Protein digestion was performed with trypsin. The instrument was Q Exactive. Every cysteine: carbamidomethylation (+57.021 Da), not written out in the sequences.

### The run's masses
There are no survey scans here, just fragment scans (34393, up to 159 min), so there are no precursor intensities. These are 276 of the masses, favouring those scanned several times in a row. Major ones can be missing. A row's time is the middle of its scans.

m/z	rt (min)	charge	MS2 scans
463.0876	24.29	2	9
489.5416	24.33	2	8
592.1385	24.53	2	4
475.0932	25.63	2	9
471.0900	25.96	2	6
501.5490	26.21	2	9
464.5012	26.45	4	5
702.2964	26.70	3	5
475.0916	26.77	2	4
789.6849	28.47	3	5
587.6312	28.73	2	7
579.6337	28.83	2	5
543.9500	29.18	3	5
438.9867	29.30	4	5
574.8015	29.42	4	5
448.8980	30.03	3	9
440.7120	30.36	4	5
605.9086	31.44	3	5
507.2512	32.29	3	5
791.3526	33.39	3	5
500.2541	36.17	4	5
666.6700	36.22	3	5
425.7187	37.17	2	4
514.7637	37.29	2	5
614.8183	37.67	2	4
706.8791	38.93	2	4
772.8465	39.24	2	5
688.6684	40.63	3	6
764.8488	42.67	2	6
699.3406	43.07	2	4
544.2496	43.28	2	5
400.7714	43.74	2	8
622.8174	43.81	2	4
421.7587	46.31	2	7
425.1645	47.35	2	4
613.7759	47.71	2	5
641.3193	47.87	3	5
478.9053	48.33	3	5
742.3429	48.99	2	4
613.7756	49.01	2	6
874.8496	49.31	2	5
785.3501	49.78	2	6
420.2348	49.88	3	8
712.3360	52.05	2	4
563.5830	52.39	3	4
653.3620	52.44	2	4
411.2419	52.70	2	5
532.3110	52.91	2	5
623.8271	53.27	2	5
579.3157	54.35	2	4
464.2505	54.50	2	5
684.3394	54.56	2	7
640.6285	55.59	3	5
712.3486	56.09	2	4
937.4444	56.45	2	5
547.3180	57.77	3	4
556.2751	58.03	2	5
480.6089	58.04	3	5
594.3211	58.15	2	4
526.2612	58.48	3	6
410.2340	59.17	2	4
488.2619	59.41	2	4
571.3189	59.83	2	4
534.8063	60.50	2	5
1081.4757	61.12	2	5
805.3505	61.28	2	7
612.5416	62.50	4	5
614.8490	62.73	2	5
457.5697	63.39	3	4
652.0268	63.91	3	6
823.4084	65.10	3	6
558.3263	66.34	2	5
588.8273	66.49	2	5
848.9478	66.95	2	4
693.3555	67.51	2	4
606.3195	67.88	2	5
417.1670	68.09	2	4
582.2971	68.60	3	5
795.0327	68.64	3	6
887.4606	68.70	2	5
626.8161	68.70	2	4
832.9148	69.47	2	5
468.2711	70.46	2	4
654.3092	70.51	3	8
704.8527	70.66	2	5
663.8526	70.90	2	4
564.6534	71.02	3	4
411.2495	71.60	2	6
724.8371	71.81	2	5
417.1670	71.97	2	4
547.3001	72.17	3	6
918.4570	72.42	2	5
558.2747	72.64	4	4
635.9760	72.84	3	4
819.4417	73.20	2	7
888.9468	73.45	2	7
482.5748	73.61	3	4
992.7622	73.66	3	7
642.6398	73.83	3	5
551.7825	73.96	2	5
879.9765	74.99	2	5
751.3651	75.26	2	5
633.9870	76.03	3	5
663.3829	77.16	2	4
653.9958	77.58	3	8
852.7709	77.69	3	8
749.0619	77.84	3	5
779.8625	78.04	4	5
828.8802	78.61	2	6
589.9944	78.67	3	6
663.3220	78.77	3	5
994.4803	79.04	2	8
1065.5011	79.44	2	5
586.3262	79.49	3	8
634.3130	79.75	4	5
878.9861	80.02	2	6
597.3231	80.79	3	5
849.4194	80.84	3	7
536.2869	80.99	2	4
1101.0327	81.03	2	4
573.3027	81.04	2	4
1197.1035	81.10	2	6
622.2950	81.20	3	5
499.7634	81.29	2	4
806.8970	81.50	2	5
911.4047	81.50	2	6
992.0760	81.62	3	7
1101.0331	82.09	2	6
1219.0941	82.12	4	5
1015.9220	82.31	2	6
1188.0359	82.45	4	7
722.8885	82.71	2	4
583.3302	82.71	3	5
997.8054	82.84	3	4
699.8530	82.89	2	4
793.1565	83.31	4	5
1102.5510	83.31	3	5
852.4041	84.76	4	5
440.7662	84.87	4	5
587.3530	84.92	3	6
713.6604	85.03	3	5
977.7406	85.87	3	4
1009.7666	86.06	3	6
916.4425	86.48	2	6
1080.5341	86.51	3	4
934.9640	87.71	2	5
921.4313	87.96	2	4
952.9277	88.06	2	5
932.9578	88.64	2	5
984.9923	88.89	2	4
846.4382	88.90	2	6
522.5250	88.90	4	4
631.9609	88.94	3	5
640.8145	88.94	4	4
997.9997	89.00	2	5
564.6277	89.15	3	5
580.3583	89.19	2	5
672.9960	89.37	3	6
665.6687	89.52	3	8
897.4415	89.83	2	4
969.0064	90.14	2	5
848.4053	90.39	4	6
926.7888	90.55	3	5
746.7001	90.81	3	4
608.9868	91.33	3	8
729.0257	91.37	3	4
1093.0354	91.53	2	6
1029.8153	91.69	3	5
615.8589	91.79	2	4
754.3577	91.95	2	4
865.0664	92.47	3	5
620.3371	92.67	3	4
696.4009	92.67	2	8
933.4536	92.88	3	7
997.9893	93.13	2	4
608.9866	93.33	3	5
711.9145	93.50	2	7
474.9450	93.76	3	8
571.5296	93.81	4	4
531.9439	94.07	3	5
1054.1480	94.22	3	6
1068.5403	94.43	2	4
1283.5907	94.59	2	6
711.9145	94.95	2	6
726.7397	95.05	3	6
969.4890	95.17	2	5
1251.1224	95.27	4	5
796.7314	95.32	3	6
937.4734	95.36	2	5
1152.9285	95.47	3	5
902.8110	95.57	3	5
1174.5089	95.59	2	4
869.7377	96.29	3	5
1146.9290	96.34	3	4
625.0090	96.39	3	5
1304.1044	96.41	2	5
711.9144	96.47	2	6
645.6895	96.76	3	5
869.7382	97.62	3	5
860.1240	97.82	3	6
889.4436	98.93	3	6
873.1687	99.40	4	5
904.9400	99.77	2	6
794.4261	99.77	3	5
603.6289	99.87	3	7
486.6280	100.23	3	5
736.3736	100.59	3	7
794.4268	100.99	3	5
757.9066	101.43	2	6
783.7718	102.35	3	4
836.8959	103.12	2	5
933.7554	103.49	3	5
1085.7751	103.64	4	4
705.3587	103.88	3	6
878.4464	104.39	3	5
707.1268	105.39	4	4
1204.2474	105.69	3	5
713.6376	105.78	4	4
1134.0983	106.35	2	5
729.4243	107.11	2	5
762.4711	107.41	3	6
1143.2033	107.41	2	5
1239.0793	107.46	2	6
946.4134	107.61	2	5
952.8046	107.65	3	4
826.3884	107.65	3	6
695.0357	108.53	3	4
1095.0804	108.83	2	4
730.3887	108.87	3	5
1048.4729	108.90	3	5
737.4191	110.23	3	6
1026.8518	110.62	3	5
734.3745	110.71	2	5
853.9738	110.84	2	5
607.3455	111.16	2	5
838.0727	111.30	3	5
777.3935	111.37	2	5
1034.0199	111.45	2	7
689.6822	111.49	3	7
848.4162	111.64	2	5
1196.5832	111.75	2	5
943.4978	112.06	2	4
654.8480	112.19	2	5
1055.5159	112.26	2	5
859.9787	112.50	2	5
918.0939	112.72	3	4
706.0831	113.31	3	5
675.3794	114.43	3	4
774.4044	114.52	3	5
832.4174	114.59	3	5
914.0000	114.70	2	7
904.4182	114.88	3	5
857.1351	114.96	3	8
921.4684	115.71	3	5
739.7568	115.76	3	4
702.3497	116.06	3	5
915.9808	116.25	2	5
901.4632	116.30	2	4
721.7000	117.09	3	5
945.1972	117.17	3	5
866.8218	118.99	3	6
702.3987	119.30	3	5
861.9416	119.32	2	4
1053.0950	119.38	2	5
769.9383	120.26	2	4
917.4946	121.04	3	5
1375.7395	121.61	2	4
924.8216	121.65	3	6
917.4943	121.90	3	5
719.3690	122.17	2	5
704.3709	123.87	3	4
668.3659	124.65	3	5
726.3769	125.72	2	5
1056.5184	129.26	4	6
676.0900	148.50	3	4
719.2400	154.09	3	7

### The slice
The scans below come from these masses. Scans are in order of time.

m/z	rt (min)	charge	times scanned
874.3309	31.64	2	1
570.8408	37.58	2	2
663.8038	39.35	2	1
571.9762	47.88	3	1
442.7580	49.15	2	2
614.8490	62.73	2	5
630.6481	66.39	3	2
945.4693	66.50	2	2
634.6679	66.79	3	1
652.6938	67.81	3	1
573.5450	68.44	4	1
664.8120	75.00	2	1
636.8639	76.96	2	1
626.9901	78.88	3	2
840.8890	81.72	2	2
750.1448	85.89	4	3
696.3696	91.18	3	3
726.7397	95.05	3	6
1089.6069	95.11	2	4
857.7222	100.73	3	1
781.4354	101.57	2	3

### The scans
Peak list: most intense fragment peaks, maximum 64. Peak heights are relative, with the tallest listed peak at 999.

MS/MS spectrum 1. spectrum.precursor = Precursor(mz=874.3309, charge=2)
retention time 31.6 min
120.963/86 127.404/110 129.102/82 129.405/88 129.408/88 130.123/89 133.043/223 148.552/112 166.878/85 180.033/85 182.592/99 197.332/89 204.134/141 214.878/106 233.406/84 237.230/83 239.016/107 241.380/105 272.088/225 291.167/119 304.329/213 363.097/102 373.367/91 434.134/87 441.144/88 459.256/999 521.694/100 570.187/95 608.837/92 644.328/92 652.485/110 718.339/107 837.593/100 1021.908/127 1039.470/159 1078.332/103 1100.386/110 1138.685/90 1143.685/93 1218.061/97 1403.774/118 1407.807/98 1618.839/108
Top candidate: SDCACDTGYSGDPASGK
How sure: 0.90
Fragment assignments: 459.26 [y5] | 133.04 [immonium C(cam)] | 1039.47 [y11] | 204.13 [y2] | 291.17 [y3] | 718.34 [y8] | 363.10 [b3] | 434.13 [b4] | 129.10 [y1-H2O]

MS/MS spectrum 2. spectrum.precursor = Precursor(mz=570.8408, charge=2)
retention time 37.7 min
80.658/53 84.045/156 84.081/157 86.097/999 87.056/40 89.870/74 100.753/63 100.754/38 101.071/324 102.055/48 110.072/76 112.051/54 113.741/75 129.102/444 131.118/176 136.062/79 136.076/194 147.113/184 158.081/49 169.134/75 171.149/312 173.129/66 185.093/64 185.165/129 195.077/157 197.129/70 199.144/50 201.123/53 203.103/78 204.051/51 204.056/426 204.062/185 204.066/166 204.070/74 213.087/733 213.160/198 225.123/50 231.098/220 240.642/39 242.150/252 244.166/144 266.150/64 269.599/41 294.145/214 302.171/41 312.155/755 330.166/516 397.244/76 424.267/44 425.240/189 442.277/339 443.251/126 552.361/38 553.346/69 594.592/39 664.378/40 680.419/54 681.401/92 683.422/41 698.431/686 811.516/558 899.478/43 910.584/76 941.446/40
Top candidate: ETVLQPGLRK
How sure: 0.90
Fragment assignments: 86.10 [immonium L/I] | 312.16 [b3-H2O] | 213.09 [b2-H2O] | 698.43 [y6] | 811.52 [y7] | 330.17 [b3] | 129.10 [y1-H2O] | 101.07 [immonium Q] | 242.15 [internal LQ] | 231.10 [b2] | 213.16 [internal VL] | 425.24 [b4-H2O] | 147.11 [y1] | 84.08 [immonium K-NH3] | 84.05 [immonium E-H2O] | 185.17 [internal VL-CO] | 443.25 [b4] | 681.40 [y6-NH3] | 203.10 [a2] | 910.58 [y8] | 553.35 [y5-NH3] | 173.13 [internal TV-CO] | 201.12 [internal TV] | 102.06 [a1] | 424.27 [internal PGLR] | 302.17 [a3]

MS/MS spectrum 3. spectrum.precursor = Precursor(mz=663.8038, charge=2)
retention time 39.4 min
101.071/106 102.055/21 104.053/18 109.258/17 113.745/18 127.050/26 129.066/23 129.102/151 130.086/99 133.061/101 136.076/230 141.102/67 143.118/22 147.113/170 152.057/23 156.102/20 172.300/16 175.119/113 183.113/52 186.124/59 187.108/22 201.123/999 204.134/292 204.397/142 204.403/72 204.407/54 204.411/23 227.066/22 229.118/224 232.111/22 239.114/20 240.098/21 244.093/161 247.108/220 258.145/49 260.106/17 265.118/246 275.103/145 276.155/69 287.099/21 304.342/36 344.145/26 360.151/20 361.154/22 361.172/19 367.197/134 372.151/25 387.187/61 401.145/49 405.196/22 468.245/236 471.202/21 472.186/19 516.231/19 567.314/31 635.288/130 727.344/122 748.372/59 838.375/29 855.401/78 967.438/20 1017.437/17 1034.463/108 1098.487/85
Top candidate: DIDQQCVTYGK
How sure: 0.99
Fragment assignments: 201.12 [a2] | 204.13 [y2] | 265.12 [internal TY] | 468.25 [y4] | 136.08 [immonium Y] | 229.12 [b2] | 247.11 [internal TY-H2O] | 147.11 [y1] | 244.09 [internal DQ] | 129.10 [y1-H2O] | 367.20 [y3] | 727.34 [y6] | 101.07 [immonium Q] | 130.09 [y1-NH3] | 1098.49 [y9] | 855.40 [y7] | 186.12 [y2-H2O] | 567.31 [y5] | 838.38 [y7-NH3] | 344.15 [b3] | 372.15 [internal DQQ] | 232.11 [internal CV-CO] | 187.11 [y2-NH3] | 361.15 [internal CVT] | 260.11 [internal CV]

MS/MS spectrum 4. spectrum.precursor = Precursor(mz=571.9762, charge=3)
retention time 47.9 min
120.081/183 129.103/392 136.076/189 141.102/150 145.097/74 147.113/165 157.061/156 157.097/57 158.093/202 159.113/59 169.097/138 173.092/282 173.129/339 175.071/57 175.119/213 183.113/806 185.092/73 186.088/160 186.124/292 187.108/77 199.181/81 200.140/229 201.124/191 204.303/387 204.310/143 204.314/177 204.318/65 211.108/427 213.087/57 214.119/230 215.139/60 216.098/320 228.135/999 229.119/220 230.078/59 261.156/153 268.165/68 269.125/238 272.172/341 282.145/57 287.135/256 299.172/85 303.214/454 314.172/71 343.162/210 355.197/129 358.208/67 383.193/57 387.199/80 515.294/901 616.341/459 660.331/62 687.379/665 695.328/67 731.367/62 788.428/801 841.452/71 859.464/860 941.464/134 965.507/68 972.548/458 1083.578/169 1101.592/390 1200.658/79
Top candidate: LNATNVELATATPDRK
How sure: 0.99
Fragment assignments: 228.14 [b2] | 515.29 [y4] | 859.46 [y8] | 788.43 [y7] | 687.38 [y6] | 616.34 [y5] | 972.55 [y9] | 303.21 [y2] | 211.11 [b2-NH3] | 129.10 [y1-H2O] | 1101.59 [y10] | 216.10 [internal TN] | 186.12 [internal NV-CO] | 173.09 [internal AT] | 287.14 [internal NAT] | 269.13 [internal NAT-H2O] | 214.12 [internal NV] | 200.14 [a2] | 229.12 [internal VE] | 343.16 [internal NVE] | 158.09 [internal NA-CO] | 201.12 [internal VE-CO] | 1083.58 [y10-H2O] | 147.11 [y1] | 186.09 [internal NA] | 299.17 [b3] | 1200.66 [y11] | 145.10 [internal AT-CO] | 185.09 [internal PD-CO] | 314.17 [internal ELA] | 841.45 [y8-H2O] | 213.09 [internal PD] | 282.15 [b3-NH3] | 383.19 [b4-NH3]

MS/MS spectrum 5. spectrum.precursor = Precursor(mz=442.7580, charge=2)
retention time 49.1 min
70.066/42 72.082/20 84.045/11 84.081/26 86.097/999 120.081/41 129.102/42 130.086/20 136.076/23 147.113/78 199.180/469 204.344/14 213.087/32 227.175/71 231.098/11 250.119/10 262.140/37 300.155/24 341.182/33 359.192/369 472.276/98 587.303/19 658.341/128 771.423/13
Top candidate: ILLGEDPK
How sure: 0.30
Other candidates: LLADLDPK [0.25]; LLPVEADK [0.10]; LALDLDPK [0.05]; other [0.30]
Fragment assignments (top candidate): 86.10 [immonium L/I] | 199.18 [a2] | 359.19 [y3] | 658.34 [y6] | 147.11 [y1] | 227.18 [b2] | 129.10 [y1-H2O] | 70.07 [immonium P] | 341.18 [y3-H2O] | 213.09 [internal DP] | 84.08 [immonium K-NH3] | 300.16 [internal LGE] | 130.09 [y1-NH3] | 771.42 [y7] | 84.05 [immonium E-H2O]

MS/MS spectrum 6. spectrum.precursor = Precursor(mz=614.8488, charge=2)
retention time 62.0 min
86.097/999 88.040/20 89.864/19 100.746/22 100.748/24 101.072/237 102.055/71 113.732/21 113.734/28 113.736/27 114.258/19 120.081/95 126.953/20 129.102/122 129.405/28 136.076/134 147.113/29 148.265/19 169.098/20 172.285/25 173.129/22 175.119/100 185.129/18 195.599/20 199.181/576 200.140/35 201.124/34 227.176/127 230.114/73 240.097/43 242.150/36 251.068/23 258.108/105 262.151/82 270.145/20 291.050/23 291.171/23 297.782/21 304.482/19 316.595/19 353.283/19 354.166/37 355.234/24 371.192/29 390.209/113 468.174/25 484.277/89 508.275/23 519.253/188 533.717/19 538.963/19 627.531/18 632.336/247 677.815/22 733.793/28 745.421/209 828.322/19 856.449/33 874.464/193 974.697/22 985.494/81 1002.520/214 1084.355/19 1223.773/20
Top candidate: LIQEIIEQSR
How sure: 0.99
Fragment assignments: 86.10 [immonium L/I] | 199.18 [a2] | 632.34 [y5] | 101.07 [immonium Q] | 1002.52 [y8] | 745.42 [y6] | 874.46 [y7] | 519.25 [y4] | 227.18 [b2] | 390.21 [y3] | 258.11 [internal QE] | 175.12 [y1] | 484.28 [b4] | 262.15 [y2] | 985.49 [y8-NH3] | 230.11 [internal QE-CO] | 102.06 [immonium E] | 240.10 [internal QE-H2O] | 242.15 [internal IQ] | 856.45 [y7-H2O] | 371.19 [internal IQE] | 355.23 [b3]

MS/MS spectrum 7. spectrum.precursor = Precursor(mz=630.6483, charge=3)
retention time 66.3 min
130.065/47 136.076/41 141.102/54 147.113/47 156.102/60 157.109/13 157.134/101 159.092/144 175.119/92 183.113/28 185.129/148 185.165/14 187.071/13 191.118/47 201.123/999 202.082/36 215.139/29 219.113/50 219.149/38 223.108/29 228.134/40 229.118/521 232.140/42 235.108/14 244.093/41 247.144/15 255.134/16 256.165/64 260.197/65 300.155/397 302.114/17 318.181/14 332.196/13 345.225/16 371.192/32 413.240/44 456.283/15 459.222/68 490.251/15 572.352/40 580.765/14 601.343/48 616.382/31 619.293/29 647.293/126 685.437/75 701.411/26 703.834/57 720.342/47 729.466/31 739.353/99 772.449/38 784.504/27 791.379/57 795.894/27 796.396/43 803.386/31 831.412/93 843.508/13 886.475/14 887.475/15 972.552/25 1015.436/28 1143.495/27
Top candidate: DIALAFVQDNRPASCGR
How sure: 0.99
Fragment assignments: 201.12 [a2] | 229.12 [b2] | 300.16 [b3] | 185.13 [internal IA] | 647.29 [y6] | 157.13 [internal IA-CO] | 739.35 [y13++] | 831.41 [y15++] | 175.12 [y1] | 459.22 [y8++] | 256.17 [internal ALA] | 703.83 [y12++] | 219.11 [internal AF] | 191.12 [internal AF-CO] | 413.24 [b4] | 796.40 [y14++ isotope] | 232.14 [y2] | 244.09 [internal QD] | 228.13 [internal VQ] | 219.15 [internal FV-CO] | 1015.44 [y9-NH3] | 795.89 [y14++] | 1143.50 [y10-NH3] | 247.14 [internal FV] | 318.18 [internal AFV] | 580.77 [y10++] | 332.20 [internal LAF] | 157.11 [y1-H2O]

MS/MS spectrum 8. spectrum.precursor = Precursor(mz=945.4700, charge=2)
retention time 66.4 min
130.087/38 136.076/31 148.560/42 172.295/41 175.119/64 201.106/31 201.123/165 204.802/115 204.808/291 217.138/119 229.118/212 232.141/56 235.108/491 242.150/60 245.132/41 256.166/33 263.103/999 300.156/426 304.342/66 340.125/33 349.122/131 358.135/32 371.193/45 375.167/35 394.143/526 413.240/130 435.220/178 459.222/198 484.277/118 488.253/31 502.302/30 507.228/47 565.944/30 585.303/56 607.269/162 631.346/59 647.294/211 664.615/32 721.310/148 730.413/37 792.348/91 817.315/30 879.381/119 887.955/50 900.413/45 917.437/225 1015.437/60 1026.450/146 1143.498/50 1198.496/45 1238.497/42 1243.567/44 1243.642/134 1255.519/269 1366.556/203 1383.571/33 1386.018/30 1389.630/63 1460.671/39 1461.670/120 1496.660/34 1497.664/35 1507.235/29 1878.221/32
Same neutral mass as scan 7, at another charge and at about the same time. The peaks in common include that scan's b2, b3, b4, y1, y2, y6 and y8++.
Top candidate: DIALAFVQDNRPASCGR
How sure: 0.99
Fragment assignments: 300.16 [b3] | 917.44 [y8] | 229.12 [b2] | 647.29 [y6] | 459.22 [y8++] | 201.12 [a2] | 1243.64 [b11] | 413.24 [b4] | 484.28 [b5] | 175.12 [y1] | 1389.63 [y12-NH3] | 1015.44 [y9-NH3] | 631.35 [b6] | 232.14 [y2] | 887.96 [y16++] | 1143.50 [y10-NH3] | 900.41 [y8-NH3] | 1460.67 [y13-NH3] | 730.41 [b7] | 256.17 [internal ALA] | 358.14 [internal QDN]

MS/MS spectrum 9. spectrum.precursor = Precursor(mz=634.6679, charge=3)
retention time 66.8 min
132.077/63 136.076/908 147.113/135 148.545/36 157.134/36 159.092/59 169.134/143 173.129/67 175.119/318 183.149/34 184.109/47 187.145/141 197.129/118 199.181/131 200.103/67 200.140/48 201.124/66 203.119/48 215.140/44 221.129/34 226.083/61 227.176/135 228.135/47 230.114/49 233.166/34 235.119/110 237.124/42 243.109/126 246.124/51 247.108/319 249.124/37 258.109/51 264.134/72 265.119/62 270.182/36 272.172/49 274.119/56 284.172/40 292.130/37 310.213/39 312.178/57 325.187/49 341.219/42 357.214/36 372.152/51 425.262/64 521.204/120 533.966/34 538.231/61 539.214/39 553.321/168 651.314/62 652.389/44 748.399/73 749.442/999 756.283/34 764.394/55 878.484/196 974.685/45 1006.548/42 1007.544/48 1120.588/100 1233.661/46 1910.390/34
Top candidate: QYYTLLNQEPVQIHR
How sure: 0.99
Fragment assignments: 749.44 [y6] | 136.08 [immonium Y] | 247.11 [internal YT-H2O] | 175.12 [y1] | 878.48 [y7] | 553.32 [y4] | 169.13 [internal PV-CO] | 187.15 [internal TL-CO] | 227.18 [internal LL] | 199.18 [internal LL-CO] | 243.11 [internal NQ] | 197.13 [internal PV] | 1120.59 [y9] | 264.13 [a2] | 425.26 [y3] | 651.31 [b5-H2O] | 265.12 [internal YT] | 538.23 [b4-H2O] | 312.18 [y2] | 274.12 [b2-H2O] | 764.39 [b6-H2O] | 372.15 [internal NQE] | 258.11 [internal QE] | 325.19 [internal PVQ] | 230.11 [internal QE-CO] | 1007.54 [y8 isotope] | 200.14 [internal LN-CO] | 228.14 [internal LN] | 1233.66 [y10] | 215.14 [internal TL] | 652.39 [y5] | 341.22 [internal LLN] | 1006.55 [y8] | 237.12 [internal YT-CO] | 539.21 [b4-NH3] | 292.13 [b2]

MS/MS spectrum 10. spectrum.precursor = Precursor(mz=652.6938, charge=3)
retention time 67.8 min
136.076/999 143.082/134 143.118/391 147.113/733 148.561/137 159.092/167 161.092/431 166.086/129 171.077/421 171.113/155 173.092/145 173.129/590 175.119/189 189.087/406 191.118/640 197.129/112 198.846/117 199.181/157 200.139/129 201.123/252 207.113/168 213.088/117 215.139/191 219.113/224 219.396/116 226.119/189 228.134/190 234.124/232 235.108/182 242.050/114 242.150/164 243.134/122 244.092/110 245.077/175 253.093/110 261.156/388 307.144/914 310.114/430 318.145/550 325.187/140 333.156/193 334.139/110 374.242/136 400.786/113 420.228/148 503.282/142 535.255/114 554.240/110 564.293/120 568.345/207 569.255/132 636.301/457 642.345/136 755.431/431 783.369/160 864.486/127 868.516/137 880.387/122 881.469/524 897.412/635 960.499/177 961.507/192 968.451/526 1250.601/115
Top candidate: LKDEVGILQTENIELNK
How sure: 0.90
Fragment assignments: 147.11 [y1] | 755.43 [b7] | 261.16 [y2] | 961.51 [y8 isotope] | 960.50 [y8] | 503.28 [y4] | 868.52 [b8] | 374.24 [y3] | 642.35 [b6]

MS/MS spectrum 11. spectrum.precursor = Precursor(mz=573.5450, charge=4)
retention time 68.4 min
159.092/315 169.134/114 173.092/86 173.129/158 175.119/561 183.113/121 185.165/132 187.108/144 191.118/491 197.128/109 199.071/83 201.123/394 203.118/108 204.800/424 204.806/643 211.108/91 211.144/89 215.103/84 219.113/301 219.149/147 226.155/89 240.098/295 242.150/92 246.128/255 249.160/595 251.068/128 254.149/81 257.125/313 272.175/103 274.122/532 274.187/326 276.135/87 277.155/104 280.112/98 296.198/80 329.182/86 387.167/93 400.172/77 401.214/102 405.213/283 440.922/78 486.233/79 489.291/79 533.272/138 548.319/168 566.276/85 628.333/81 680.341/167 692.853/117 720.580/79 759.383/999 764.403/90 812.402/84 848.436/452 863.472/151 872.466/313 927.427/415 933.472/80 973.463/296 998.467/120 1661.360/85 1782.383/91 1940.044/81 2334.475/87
Top candidate: YLQQFVQEDIEGHRPIYR
How sure: 0.90
Fragment assignments: 249.16 [a2] | 175.12 [y1] | 405.21 [b3] | 548.32 [y4] | 680.34 [b5] | 533.27 [b4] | 692.85 [y11++] | 277.16 [b2] | 628.33 [y10++]

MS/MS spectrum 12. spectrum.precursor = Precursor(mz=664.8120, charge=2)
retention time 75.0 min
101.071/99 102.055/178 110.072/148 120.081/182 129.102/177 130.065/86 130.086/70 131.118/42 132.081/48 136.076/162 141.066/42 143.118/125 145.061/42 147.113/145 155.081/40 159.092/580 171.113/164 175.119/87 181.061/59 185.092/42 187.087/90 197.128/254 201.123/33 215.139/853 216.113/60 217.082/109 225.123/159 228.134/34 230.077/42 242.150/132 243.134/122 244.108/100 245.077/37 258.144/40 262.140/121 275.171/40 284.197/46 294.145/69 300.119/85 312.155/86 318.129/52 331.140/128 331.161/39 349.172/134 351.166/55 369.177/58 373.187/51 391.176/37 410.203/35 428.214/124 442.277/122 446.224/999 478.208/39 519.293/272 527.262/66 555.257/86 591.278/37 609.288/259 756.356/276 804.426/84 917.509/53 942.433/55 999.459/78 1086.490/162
Top candidate: ELSGWFYPSDK
How sure: 0.99
Fragment assignments: 446.22 [y4] | 215.14 [a2] | 159.09 [immonium W] | 756.36 [y6] | 609.29 [y5] | 120.08 [immonium F] | 102.06 [a1] | 129.10 [y1-H2O] | 136.08 [immonium Y] | 1086.49 [y9] | 225.12 [b2-H2O] | 147.11 [y1] | 349.17 [y3] | 331.14 [internal SGW] | 428.21 [y4-H2O] | 243.13 [b2] | 262.14 [y2] | 244.11 [internal GW] | 555.26 [b5-H2O] | 312.16 [b3-H2O] | 300.12 [internal PSD] | 999.46 [y8] | 130.09 [y1-NH3] | 216.11 [internal GW-CO] | 369.18 [b4-H2O] | 942.43 [y7] | 185.09 [internal PS] | 145.06 [internal SG] | 258.14 [internal LSG] | 331.16 [y3-H2O] | 478.21 [internal SGWF] | 591.28 [y5-H2O] | 391.18 [internal GWF] | 201.12 [internal LS]

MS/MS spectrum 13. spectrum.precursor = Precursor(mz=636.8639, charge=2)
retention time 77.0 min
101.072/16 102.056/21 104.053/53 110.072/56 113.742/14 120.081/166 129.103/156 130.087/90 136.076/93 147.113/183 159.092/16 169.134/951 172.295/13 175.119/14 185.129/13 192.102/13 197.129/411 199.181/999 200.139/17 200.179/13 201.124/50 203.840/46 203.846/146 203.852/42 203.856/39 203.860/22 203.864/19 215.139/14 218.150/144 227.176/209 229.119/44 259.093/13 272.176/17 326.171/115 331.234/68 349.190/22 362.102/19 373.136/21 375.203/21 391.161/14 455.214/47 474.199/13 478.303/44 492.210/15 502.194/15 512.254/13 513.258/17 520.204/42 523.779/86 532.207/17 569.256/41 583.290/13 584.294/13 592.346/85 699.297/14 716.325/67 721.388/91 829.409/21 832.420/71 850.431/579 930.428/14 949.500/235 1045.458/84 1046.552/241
Top candidate: LLPVEENFLAK
How sure: 0.99
Fragment assignments: 199.18 [a2] | 169.13 [internal PV-CO] | 850.43 [y7] | 197.13 [internal PV] | 1046.55 [y9] | 949.50 [y8] | 227.18 [b2] | 147.11 [y1] | 120.08 [immonium F] | 129.10 [y1-H2O] | 218.15 [y2] | 326.17 [internal PVE] | 721.39 [y6] | 130.09 [y1-NH3] | 523.78 [y9++] | 592.35 [y5] | 832.42 [y7-H2O] | 331.23 [y3] | 716.33 [internal PVEENF] | 201.12 [y2-NH3] | 455.21 [internal PVEE] | 229.12 [internal VE] | 478.30 [y4] | 520.20 [internal EENF] | 569.26 [internal PVEEN] | 373.14 [internal EEN] | 102.06 [immonium E] | 375.20 [internal NFL] | 200.14 [y2-H2O] | 391.16 [internal ENF] | 185.13 [internal LA] | 259.09 [internal EE]

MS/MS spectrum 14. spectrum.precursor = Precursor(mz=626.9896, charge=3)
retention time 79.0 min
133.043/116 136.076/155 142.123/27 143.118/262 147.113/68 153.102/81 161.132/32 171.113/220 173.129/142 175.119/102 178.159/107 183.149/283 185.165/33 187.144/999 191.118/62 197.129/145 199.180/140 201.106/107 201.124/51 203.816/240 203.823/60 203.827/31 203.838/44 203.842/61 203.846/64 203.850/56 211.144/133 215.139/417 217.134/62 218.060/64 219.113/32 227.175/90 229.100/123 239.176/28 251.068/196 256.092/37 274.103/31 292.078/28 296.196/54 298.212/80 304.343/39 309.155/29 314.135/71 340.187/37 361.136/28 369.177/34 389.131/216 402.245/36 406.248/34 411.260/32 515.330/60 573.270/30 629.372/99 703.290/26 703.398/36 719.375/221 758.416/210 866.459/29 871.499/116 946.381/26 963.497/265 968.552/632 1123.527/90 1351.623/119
Top candidate: TLITVPMCPFPTDMKK
How sure: 0.99
Fragment assignments: 187.14 [a2] | 215.14 [b2] | 963.50 [y8] | 719.38 [y6] | 389.13 [internal PMC] | 197.13 [b2-H2O] | 1351.62 [y11] | 133.04 [immonium C(cam)] | 1123.53 [y9] | 314.14 [internal PTD] | 147.11 [y1] | 406.25 [y3] | 411.26 [b4-H2O] | 573.27 [internal PTDMK]

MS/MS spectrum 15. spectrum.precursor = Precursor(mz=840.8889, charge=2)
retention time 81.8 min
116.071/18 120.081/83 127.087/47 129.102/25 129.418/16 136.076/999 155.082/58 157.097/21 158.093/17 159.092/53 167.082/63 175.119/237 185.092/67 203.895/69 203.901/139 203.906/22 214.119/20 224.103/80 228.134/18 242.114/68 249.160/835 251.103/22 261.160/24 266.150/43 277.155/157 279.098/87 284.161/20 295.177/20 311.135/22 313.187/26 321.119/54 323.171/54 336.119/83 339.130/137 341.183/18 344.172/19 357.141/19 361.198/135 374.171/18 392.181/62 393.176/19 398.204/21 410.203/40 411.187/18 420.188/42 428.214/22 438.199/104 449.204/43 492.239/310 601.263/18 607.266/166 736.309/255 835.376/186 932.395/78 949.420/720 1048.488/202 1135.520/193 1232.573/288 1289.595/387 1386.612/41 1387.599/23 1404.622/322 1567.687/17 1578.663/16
Top candidate: LYDGP[Oxidation]AVNVEDMWR
How sure: 0.99
Fragment assignments: 136.08 [immonium Y] | 249.16 [a2] | 949.42 [y7] | 1289.60 [y11] | 1404.62 [y12] | 492.24 [y3] | 1232.57 [y10] | 736.31 [y5] | 175.12 [y1] | 1048.49 [y8] | 835.38 [y6] | 607.27 [y4] | 277.16 [b2] | 361.20 [y2] | 279.10 [internal YD] | 336.12 [internal YDG] | 932.40 [y7-NH3] | 242.11 [internal GP[Oxidation]A] | 185.09 [internal P[Oxidation]A] | 392.18 [b3] | 159.09 [immonium W] | 449.20 [b4] | 1386.61 [y12-H2O] | 313.19 [internal VNV] | 1387.60 [y12-NH3] | 251.10 [internal YD-CO] | 157.10 [internal P[Oxidation]A-CO] | 398.20 [internal P[Oxidation]AVN] | 214.12 [internal VN] | 284.16 [internal P[Oxidation]AV] | 344.17 [y2-NH3] | 357.14 [internal DGP[Oxidation]A] | 374.17 [b3-H2O] | 341.18 [internal GP[Oxidation]AV] | 158.09 [y1-NH3] | 1567.69 [y13]

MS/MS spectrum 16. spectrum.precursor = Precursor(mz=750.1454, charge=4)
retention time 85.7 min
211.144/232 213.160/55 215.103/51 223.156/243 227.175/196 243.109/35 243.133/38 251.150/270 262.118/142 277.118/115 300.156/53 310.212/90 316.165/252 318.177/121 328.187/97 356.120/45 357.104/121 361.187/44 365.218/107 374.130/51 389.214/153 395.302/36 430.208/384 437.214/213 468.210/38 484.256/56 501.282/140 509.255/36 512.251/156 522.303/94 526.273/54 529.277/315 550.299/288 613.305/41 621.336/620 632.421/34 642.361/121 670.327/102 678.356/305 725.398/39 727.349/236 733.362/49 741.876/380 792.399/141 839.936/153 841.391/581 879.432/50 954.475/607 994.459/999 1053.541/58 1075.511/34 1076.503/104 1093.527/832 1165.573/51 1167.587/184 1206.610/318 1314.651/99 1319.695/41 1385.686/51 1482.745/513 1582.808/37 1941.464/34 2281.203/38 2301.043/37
Top candidate: HIADLAGNSN[Deamidated]VILPVPAFNVINGGSHAGNK
How sure: 0.99
Fragment assignments: 994.46 [b10] | 1093.53 [b11] | 621.34 [b6] | 954.48 [y10] | 841.39 [y9] | 1482.75 [y15] | 430.21 [internal PAFN] | 741.88 [y15++] | 1206.61 [b12] | 529.28 [internal PAFNV] | 678.36 [b7] | 550.30 [b5] | 251.15 [b2] | 316.17 [internal PAF] | 223.16 [a2] | 727.35 [y8] | 211.14 [internal LP] | 437.21 [b4] | 227.18 [internal IL] | 1167.59 [y12] | 389.21 [y4] | 839.94 [y17++] | 262.12 [internal FN] | 792.40 [b8] | 318.18 [y3] | 642.36 [internal PAFNVI] | 365.22 [internal PVPA] | 1076.50 [b11-NH3] | 670.33 [y7] | 1314.65 [y13] | 328.19 [internal N[Deamidated]VI] | 522.30 [a5] | 310.21 [internal LPV] | 1053.54 [y11] | 213.16 [internal VI] | 526.27 [y5] | 300.16 [internal IAD] | 215.10 [internal N[Deamidated]V] | 374.13 [internal GNSN[Deamidated]] | 1385.69 [y14] | 879.43 [b9] | 733.36 [y15-NH3++] | 361.19 [internal FNV] | 613.31 [y6] | 1319.70 [b13] | 243.11 [internal AGN] | 1075.51 [b11-H2O]

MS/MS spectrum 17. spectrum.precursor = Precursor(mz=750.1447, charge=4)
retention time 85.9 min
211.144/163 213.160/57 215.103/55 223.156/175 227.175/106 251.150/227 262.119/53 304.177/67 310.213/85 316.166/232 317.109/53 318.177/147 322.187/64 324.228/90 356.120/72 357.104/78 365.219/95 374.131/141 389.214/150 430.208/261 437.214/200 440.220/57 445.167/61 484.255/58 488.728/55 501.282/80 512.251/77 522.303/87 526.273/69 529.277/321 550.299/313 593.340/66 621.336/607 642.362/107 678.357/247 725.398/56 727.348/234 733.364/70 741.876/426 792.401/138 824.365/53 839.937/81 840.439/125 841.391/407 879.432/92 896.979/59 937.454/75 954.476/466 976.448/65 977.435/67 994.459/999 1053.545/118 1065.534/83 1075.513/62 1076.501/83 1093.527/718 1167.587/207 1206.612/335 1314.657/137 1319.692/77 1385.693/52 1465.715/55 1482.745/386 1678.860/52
Same precursor as scan 16 and at about the same time. Recurring here: that scan's y10, y11, y12, y13, y14, y15, y15++ and y17++.
Top candidate: HIADLAGNSN[Deamidated]VILPVPAFNVINGGSHAGNK
How sure: 0.90
Fragment assignments: 994.46 [b10] | 1093.53 [b11] | 621.34 [b6] | 954.48 [y10] | 741.88 [y15++] | 841.39 [y9] | 1482.75 [y15] | 1206.61 [b12] | 529.28 [internal PAFNV] | 550.30 [b5] | 430.21 [internal PAFN] | 678.36 [b7] | 727.35 [y8] | 316.17 [internal PAF] | 251.15 [b2] | 1167.59 [y12] | 437.21 [b4] | 223.16 [a2] | 211.14 [internal LP] | 389.21 [y4] | 318.18 [y3] | 374.13 [internal GNSN[Deamidated]] | 792.40 [b8] | 1314.66 [y13] | 840.44 [y17++ isotope] | 1053.55 [y11] | 642.36 [internal PAFNVI] | 227.18 [internal IL] | 365.22 [internal PVPA] | 879.43 [b9] | 324.23 [internal ILP] | 522.30 [a5] | 310.21 [internal LPV] | 1076.50 [b11-NH3] | 1065.53 [a11] | 839.94 [y17++] | 1319.69 [b13] | 937.45 [y10-NH3] | 733.36 [y15-NH3++] | 526.27 [y5] | 977.44 [b10-NH3] | 304.18 [b3-H2O] | 593.34 [a6] | 976.45 [b10-H2O] | 322.19 [b3] | 1075.51 [b11-H2O] | 440.22 [b9++] | 213.16 [internal VI] | 488.73 [b10-H2O++] | 1465.72 [y15-NH3] | 215.10 [internal N[Deamidated]V] | 824.37 [y9-NH3] | 262.12 [internal FN] | 317.11 [internal NSN[Deamidated]] | 1385.69 [y14] | 1678.86 [y17]

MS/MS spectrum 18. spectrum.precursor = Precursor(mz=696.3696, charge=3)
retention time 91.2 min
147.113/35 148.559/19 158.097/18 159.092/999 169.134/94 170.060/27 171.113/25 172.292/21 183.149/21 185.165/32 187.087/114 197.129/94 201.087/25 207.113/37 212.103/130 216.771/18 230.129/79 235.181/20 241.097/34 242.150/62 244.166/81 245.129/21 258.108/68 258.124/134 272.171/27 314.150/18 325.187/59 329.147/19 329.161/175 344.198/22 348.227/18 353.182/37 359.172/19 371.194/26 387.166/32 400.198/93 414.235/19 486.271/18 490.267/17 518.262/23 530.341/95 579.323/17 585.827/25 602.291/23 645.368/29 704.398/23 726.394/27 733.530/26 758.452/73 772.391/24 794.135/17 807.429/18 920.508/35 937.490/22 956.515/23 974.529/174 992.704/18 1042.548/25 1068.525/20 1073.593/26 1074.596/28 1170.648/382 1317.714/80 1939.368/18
Top candidate: AAWAEAGLFPVSELDNLRK
How sure: 0.95
Fragment assignments: 159.09 [immonium W] | 1170.65 [y10] | 329.16 [b3] | 974.53 [y8] | 258.12 [internal AW] | 530.34 [y4] | 197.13 [internal PV] | 169.13 [internal PV-CO] | 400.20 [b4] | 1317.71 [y11] | 230.13 [internal AW-CO] | 758.45 [y6] | 258.11 [internal EAG] | 242.15 [internal AGL] | 147.11 [y1] | 387.17 [internal WAE] | 645.37 [y5] | 1074.60 [y9 isotope] | 371.19 [internal EAGL] | 1073.59 [y9] | 201.09 [internal AE] | 585.83 [y10++] | 171.11 [internal GL] | 956.52 [y8-H2O] | 344.20 [internal FPV] | 245.13 [internal FP] | 329.15 [internal AEAG]

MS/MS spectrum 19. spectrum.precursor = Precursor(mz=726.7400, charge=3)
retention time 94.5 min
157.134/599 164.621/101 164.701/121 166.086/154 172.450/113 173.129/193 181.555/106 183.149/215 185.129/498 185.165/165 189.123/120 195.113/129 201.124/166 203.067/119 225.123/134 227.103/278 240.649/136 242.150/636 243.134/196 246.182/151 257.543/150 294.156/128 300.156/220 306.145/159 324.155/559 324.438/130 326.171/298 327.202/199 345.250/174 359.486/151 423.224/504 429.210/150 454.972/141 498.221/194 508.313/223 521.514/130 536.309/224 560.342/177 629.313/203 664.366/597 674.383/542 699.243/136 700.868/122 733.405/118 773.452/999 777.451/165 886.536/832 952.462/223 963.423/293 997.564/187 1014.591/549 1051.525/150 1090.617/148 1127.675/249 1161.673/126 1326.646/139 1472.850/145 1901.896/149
Top candidate: LADSIEPPEVLQIVNSQVVK
How sure: 0.99
Fragment assignments: 773.45 [y7] | 886.54 [y8] | 242.15 [internal LQ] | 157.13 [a2] | 664.37 [internal PPEVLQ] | 324.16 [internal EPP] | 1014.59 [y9] | 674.38 [y6] | 423.22 [internal PPEV] | 185.13 [b2] | 326.17 [internal PEV] | 227.10 [internal EP] | 1127.68 [y10] | 536.31 [internal PPEVL] | 952.46 [b9] | 300.16 [b3] | 629.31 [b6] | 327.20 [internal IVN] | 243.13 [internal IE] | 173.13 [y3++] | 997.56 [y9-NH3] | 560.34 [y5] | 345.25 [y3] | 201.12 [internal SI] | 306.15 [internal EPP-H2O] | 246.18 [y2] | 1051.53 [b10] | 429.21 [internal VNSQ] | 225.12 [internal IE-H2O] | 195.11 [internal PP] | 203.07 [internal DS]

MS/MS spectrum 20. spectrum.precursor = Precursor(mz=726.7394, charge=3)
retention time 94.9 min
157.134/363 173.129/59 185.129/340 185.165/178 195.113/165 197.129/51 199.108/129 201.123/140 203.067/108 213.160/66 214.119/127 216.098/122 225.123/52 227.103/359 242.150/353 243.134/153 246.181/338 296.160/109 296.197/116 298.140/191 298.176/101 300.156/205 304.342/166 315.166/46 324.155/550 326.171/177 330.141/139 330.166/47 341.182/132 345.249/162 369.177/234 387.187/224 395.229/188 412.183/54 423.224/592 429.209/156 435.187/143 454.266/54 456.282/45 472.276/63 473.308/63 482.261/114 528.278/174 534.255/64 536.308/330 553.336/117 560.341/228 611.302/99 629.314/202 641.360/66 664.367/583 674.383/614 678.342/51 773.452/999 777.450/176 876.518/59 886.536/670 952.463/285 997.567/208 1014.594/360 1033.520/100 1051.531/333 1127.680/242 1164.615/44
Same precursor as scan 19 and at about the same time. The peaks in common include that scan's y3, y3++, y5, y6, y7, y8, y9 and y10.
Top candidate: LADSIEPPEVLQIVNSQVVK
How sure: 0.99
Fragment assignments: 773.45 [y7] | 886.54 [y8] | 674.38 [y6] | 423.22 [internal PPEV] | 664.37 [internal PPEVLQ] | 324.16 [internal EPP] | 157.13 [a2] | 1014.59 [y9] | 227.10 [internal EP] | 242.15 [internal LQ] | 185.13 [b2] | 246.18 [y2] | 1051.53 [b10] | 536.31 [internal PPEVL] | 952.46 [b9] | 1127.68 [y10] | 369.18 [b4-H2O] | 560.34 [y5] | 387.19 [b4] | 997.57 [y9-NH3] | 300.16 [b3] | 629.31 [b6] | 185.17 [internal VL-CO] | 326.17 [internal PEV] | 195.11 [internal PP] | 345.25 [y3] | 429.21 [internal VNSQ] | 243.13 [internal IE] | 201.12 [internal SI] | 330.14 [internal NSQ] | 199.11 [internal EP-CO] | 214.12 [internal VN] | 216.10 [internal SQ] | 482.26 [b5-H2O] | 203.07 [internal DS] | 1033.52 [b10-H2O] | 611.30 [b6-H2O] | 213.16 [internal VL] | 473.31 [y4] | 173.13 [y3++] | 225.12 [internal IE-H2O] | 330.17 [internal SIE] | 315.17 [internal SQV] | 456.28 [y4-NH3] | 1164.62 [b11]

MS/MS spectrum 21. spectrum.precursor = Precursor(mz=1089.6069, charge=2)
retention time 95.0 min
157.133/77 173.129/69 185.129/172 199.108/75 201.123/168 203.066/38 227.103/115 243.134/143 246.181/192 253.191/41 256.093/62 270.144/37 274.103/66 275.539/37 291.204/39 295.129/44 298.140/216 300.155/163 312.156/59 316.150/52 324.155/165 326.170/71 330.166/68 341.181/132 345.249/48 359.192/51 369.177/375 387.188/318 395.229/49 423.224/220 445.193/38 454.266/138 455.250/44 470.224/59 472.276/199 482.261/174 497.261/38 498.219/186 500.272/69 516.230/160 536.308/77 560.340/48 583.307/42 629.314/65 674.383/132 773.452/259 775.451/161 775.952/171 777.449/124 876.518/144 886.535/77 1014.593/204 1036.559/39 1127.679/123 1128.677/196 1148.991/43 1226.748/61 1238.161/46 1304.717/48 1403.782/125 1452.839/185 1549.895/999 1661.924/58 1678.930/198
The same neutral mass as scan 19, in a different charge state and at about the same time. The peaks in common include scan 19's y2, y3, y5, y6, y7, y8, y9 and y10.
Top candidate: LADSIEPPEVLQIVNSQVVK
How sure: 0.99
Fragment assignments: 1549.90 [y14] | 369.18 [b4-H2O] | 387.19 [b4] | 773.45 [y7] | 423.22 [internal PPEV] | 298.14 [internal DSI-H2O] | 1014.59 [y9] | 472.28 [a5] | 1678.93 [y15] | 246.18 [y2] | 1452.84 [y13] | 482.26 [b5-H2O] | 185.13 [b2] | 775.95 [y14++ isotope] | 201.12 [internal SI] | 324.16 [internal EPP] | 300.16 [b3] | 775.45 [y14++] | 243.13 [internal IE] | 674.38 [y6] | 1127.68 [y10] | 227.10 [internal EP] | 157.13 [a2] | 886.54 [y8] | 536.31 [internal PPEVL] | 199.11 [internal EP-CO] | 326.17 [internal PEV] | 173.13 [internal SI-CO] | 500.27 [b5] | 330.17 [internal SIE] | 274.10 [internal ADS] | 629.31 [b6] | 256.09 [internal ADS-H2O] | 1226.75 [y11] | 312.16 [internal SIE-H2O] | 1661.92 [y15-NH3] | 316.15 [internal DSI] | 359.19 [a4] | 345.25 [y3] | 560.34 [y5] | 203.07 [internal DS] | 445.19 [internal DSIE]

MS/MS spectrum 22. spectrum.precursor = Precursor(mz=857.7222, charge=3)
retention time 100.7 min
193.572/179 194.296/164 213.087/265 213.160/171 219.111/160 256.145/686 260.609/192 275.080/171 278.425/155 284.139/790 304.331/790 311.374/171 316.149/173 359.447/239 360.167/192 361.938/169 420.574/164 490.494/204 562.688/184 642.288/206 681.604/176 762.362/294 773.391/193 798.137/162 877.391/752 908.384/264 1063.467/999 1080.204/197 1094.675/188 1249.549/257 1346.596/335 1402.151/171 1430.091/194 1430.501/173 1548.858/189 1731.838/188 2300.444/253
Top candidate: ILNCDYEFVAPWWDDVSENAK
How sure: 0.90
Fragment assignments: 1063.47 [y9] | 877.39 [y8] | 1346.60 [y11] | 762.36 [y7] | 908.38 [b7] | 1249.55 [y10] | 316.15 [internal VSE]

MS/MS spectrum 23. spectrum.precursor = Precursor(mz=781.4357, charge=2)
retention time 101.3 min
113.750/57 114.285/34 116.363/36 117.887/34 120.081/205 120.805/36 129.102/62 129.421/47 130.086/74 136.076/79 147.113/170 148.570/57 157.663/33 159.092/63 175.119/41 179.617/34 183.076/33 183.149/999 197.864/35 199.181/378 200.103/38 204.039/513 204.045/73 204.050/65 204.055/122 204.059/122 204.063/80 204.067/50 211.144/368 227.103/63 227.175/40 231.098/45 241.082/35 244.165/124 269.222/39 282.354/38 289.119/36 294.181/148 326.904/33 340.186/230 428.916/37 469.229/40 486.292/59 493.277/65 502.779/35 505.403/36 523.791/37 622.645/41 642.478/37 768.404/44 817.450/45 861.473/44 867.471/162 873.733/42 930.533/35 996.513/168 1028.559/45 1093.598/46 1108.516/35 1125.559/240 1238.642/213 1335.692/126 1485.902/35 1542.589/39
Top candidate: ILPLEENFLAQFK
How sure: 0.99
Fragment assignments: 199.18 [a2] | 1125.56 [y9] | 340.19 [internal PLE] | 1238.64 [y10] | 120.08 [immonium F] | 147.11 [y1] | 996.51 [y8] | 867.47 [y7] | 294.18 [y2] | 1335.69 [y11] | 130.09 [y1-NH3] | 493.28 [y4] | 129.10 [y1-H2O] | 227.18 [b2]
Apparently also in the isolation window: EEPIYIVTELMPK/2 at m/z 781.41, with 244.17 [y2] | 469.23 [b4] | 817.45 [y7] | 930.53 [y8] | 1093.60 [y9]

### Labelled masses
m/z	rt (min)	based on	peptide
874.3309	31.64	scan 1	SDCACDTGYSGDPASGK
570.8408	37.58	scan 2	ETVLQPGLRK
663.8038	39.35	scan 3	DIDQQCVTYGK
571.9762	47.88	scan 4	LNATNVELATATPDRK
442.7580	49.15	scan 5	ILLGEDPK (only a guess)
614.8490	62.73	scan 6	LIQEIIEQSR
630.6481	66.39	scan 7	DIALAFVQDNRPASCGR
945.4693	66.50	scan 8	DIALAFVQDNRPASCGR
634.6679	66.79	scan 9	QYYTLLNQEPVQIHR
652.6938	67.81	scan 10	LKDEVGILQTENIELNK
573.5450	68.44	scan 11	YLQQFVQEDIEGHRPIYR
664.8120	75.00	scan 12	ELSGWFYPSDK
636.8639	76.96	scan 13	LLPVEENFLAK
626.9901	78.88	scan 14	TLITVPMCPFPTDMKK
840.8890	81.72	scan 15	LYDGP[Oxidation]AVNVEDMWR
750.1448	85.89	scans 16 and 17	HIADLAGNSN[Deamidated]VILPVPAFNVINGGSHAGNK
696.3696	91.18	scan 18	AAWAEAGLFPVSELDNLRK
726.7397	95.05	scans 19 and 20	LADSIEPPEVLQIVNSQVVK
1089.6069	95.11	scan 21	LADSIEPPEVLQIVNSQVVK
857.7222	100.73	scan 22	ILNCDYEFVAPWWDDVSENAK
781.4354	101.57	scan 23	ILPLEENFLAQFK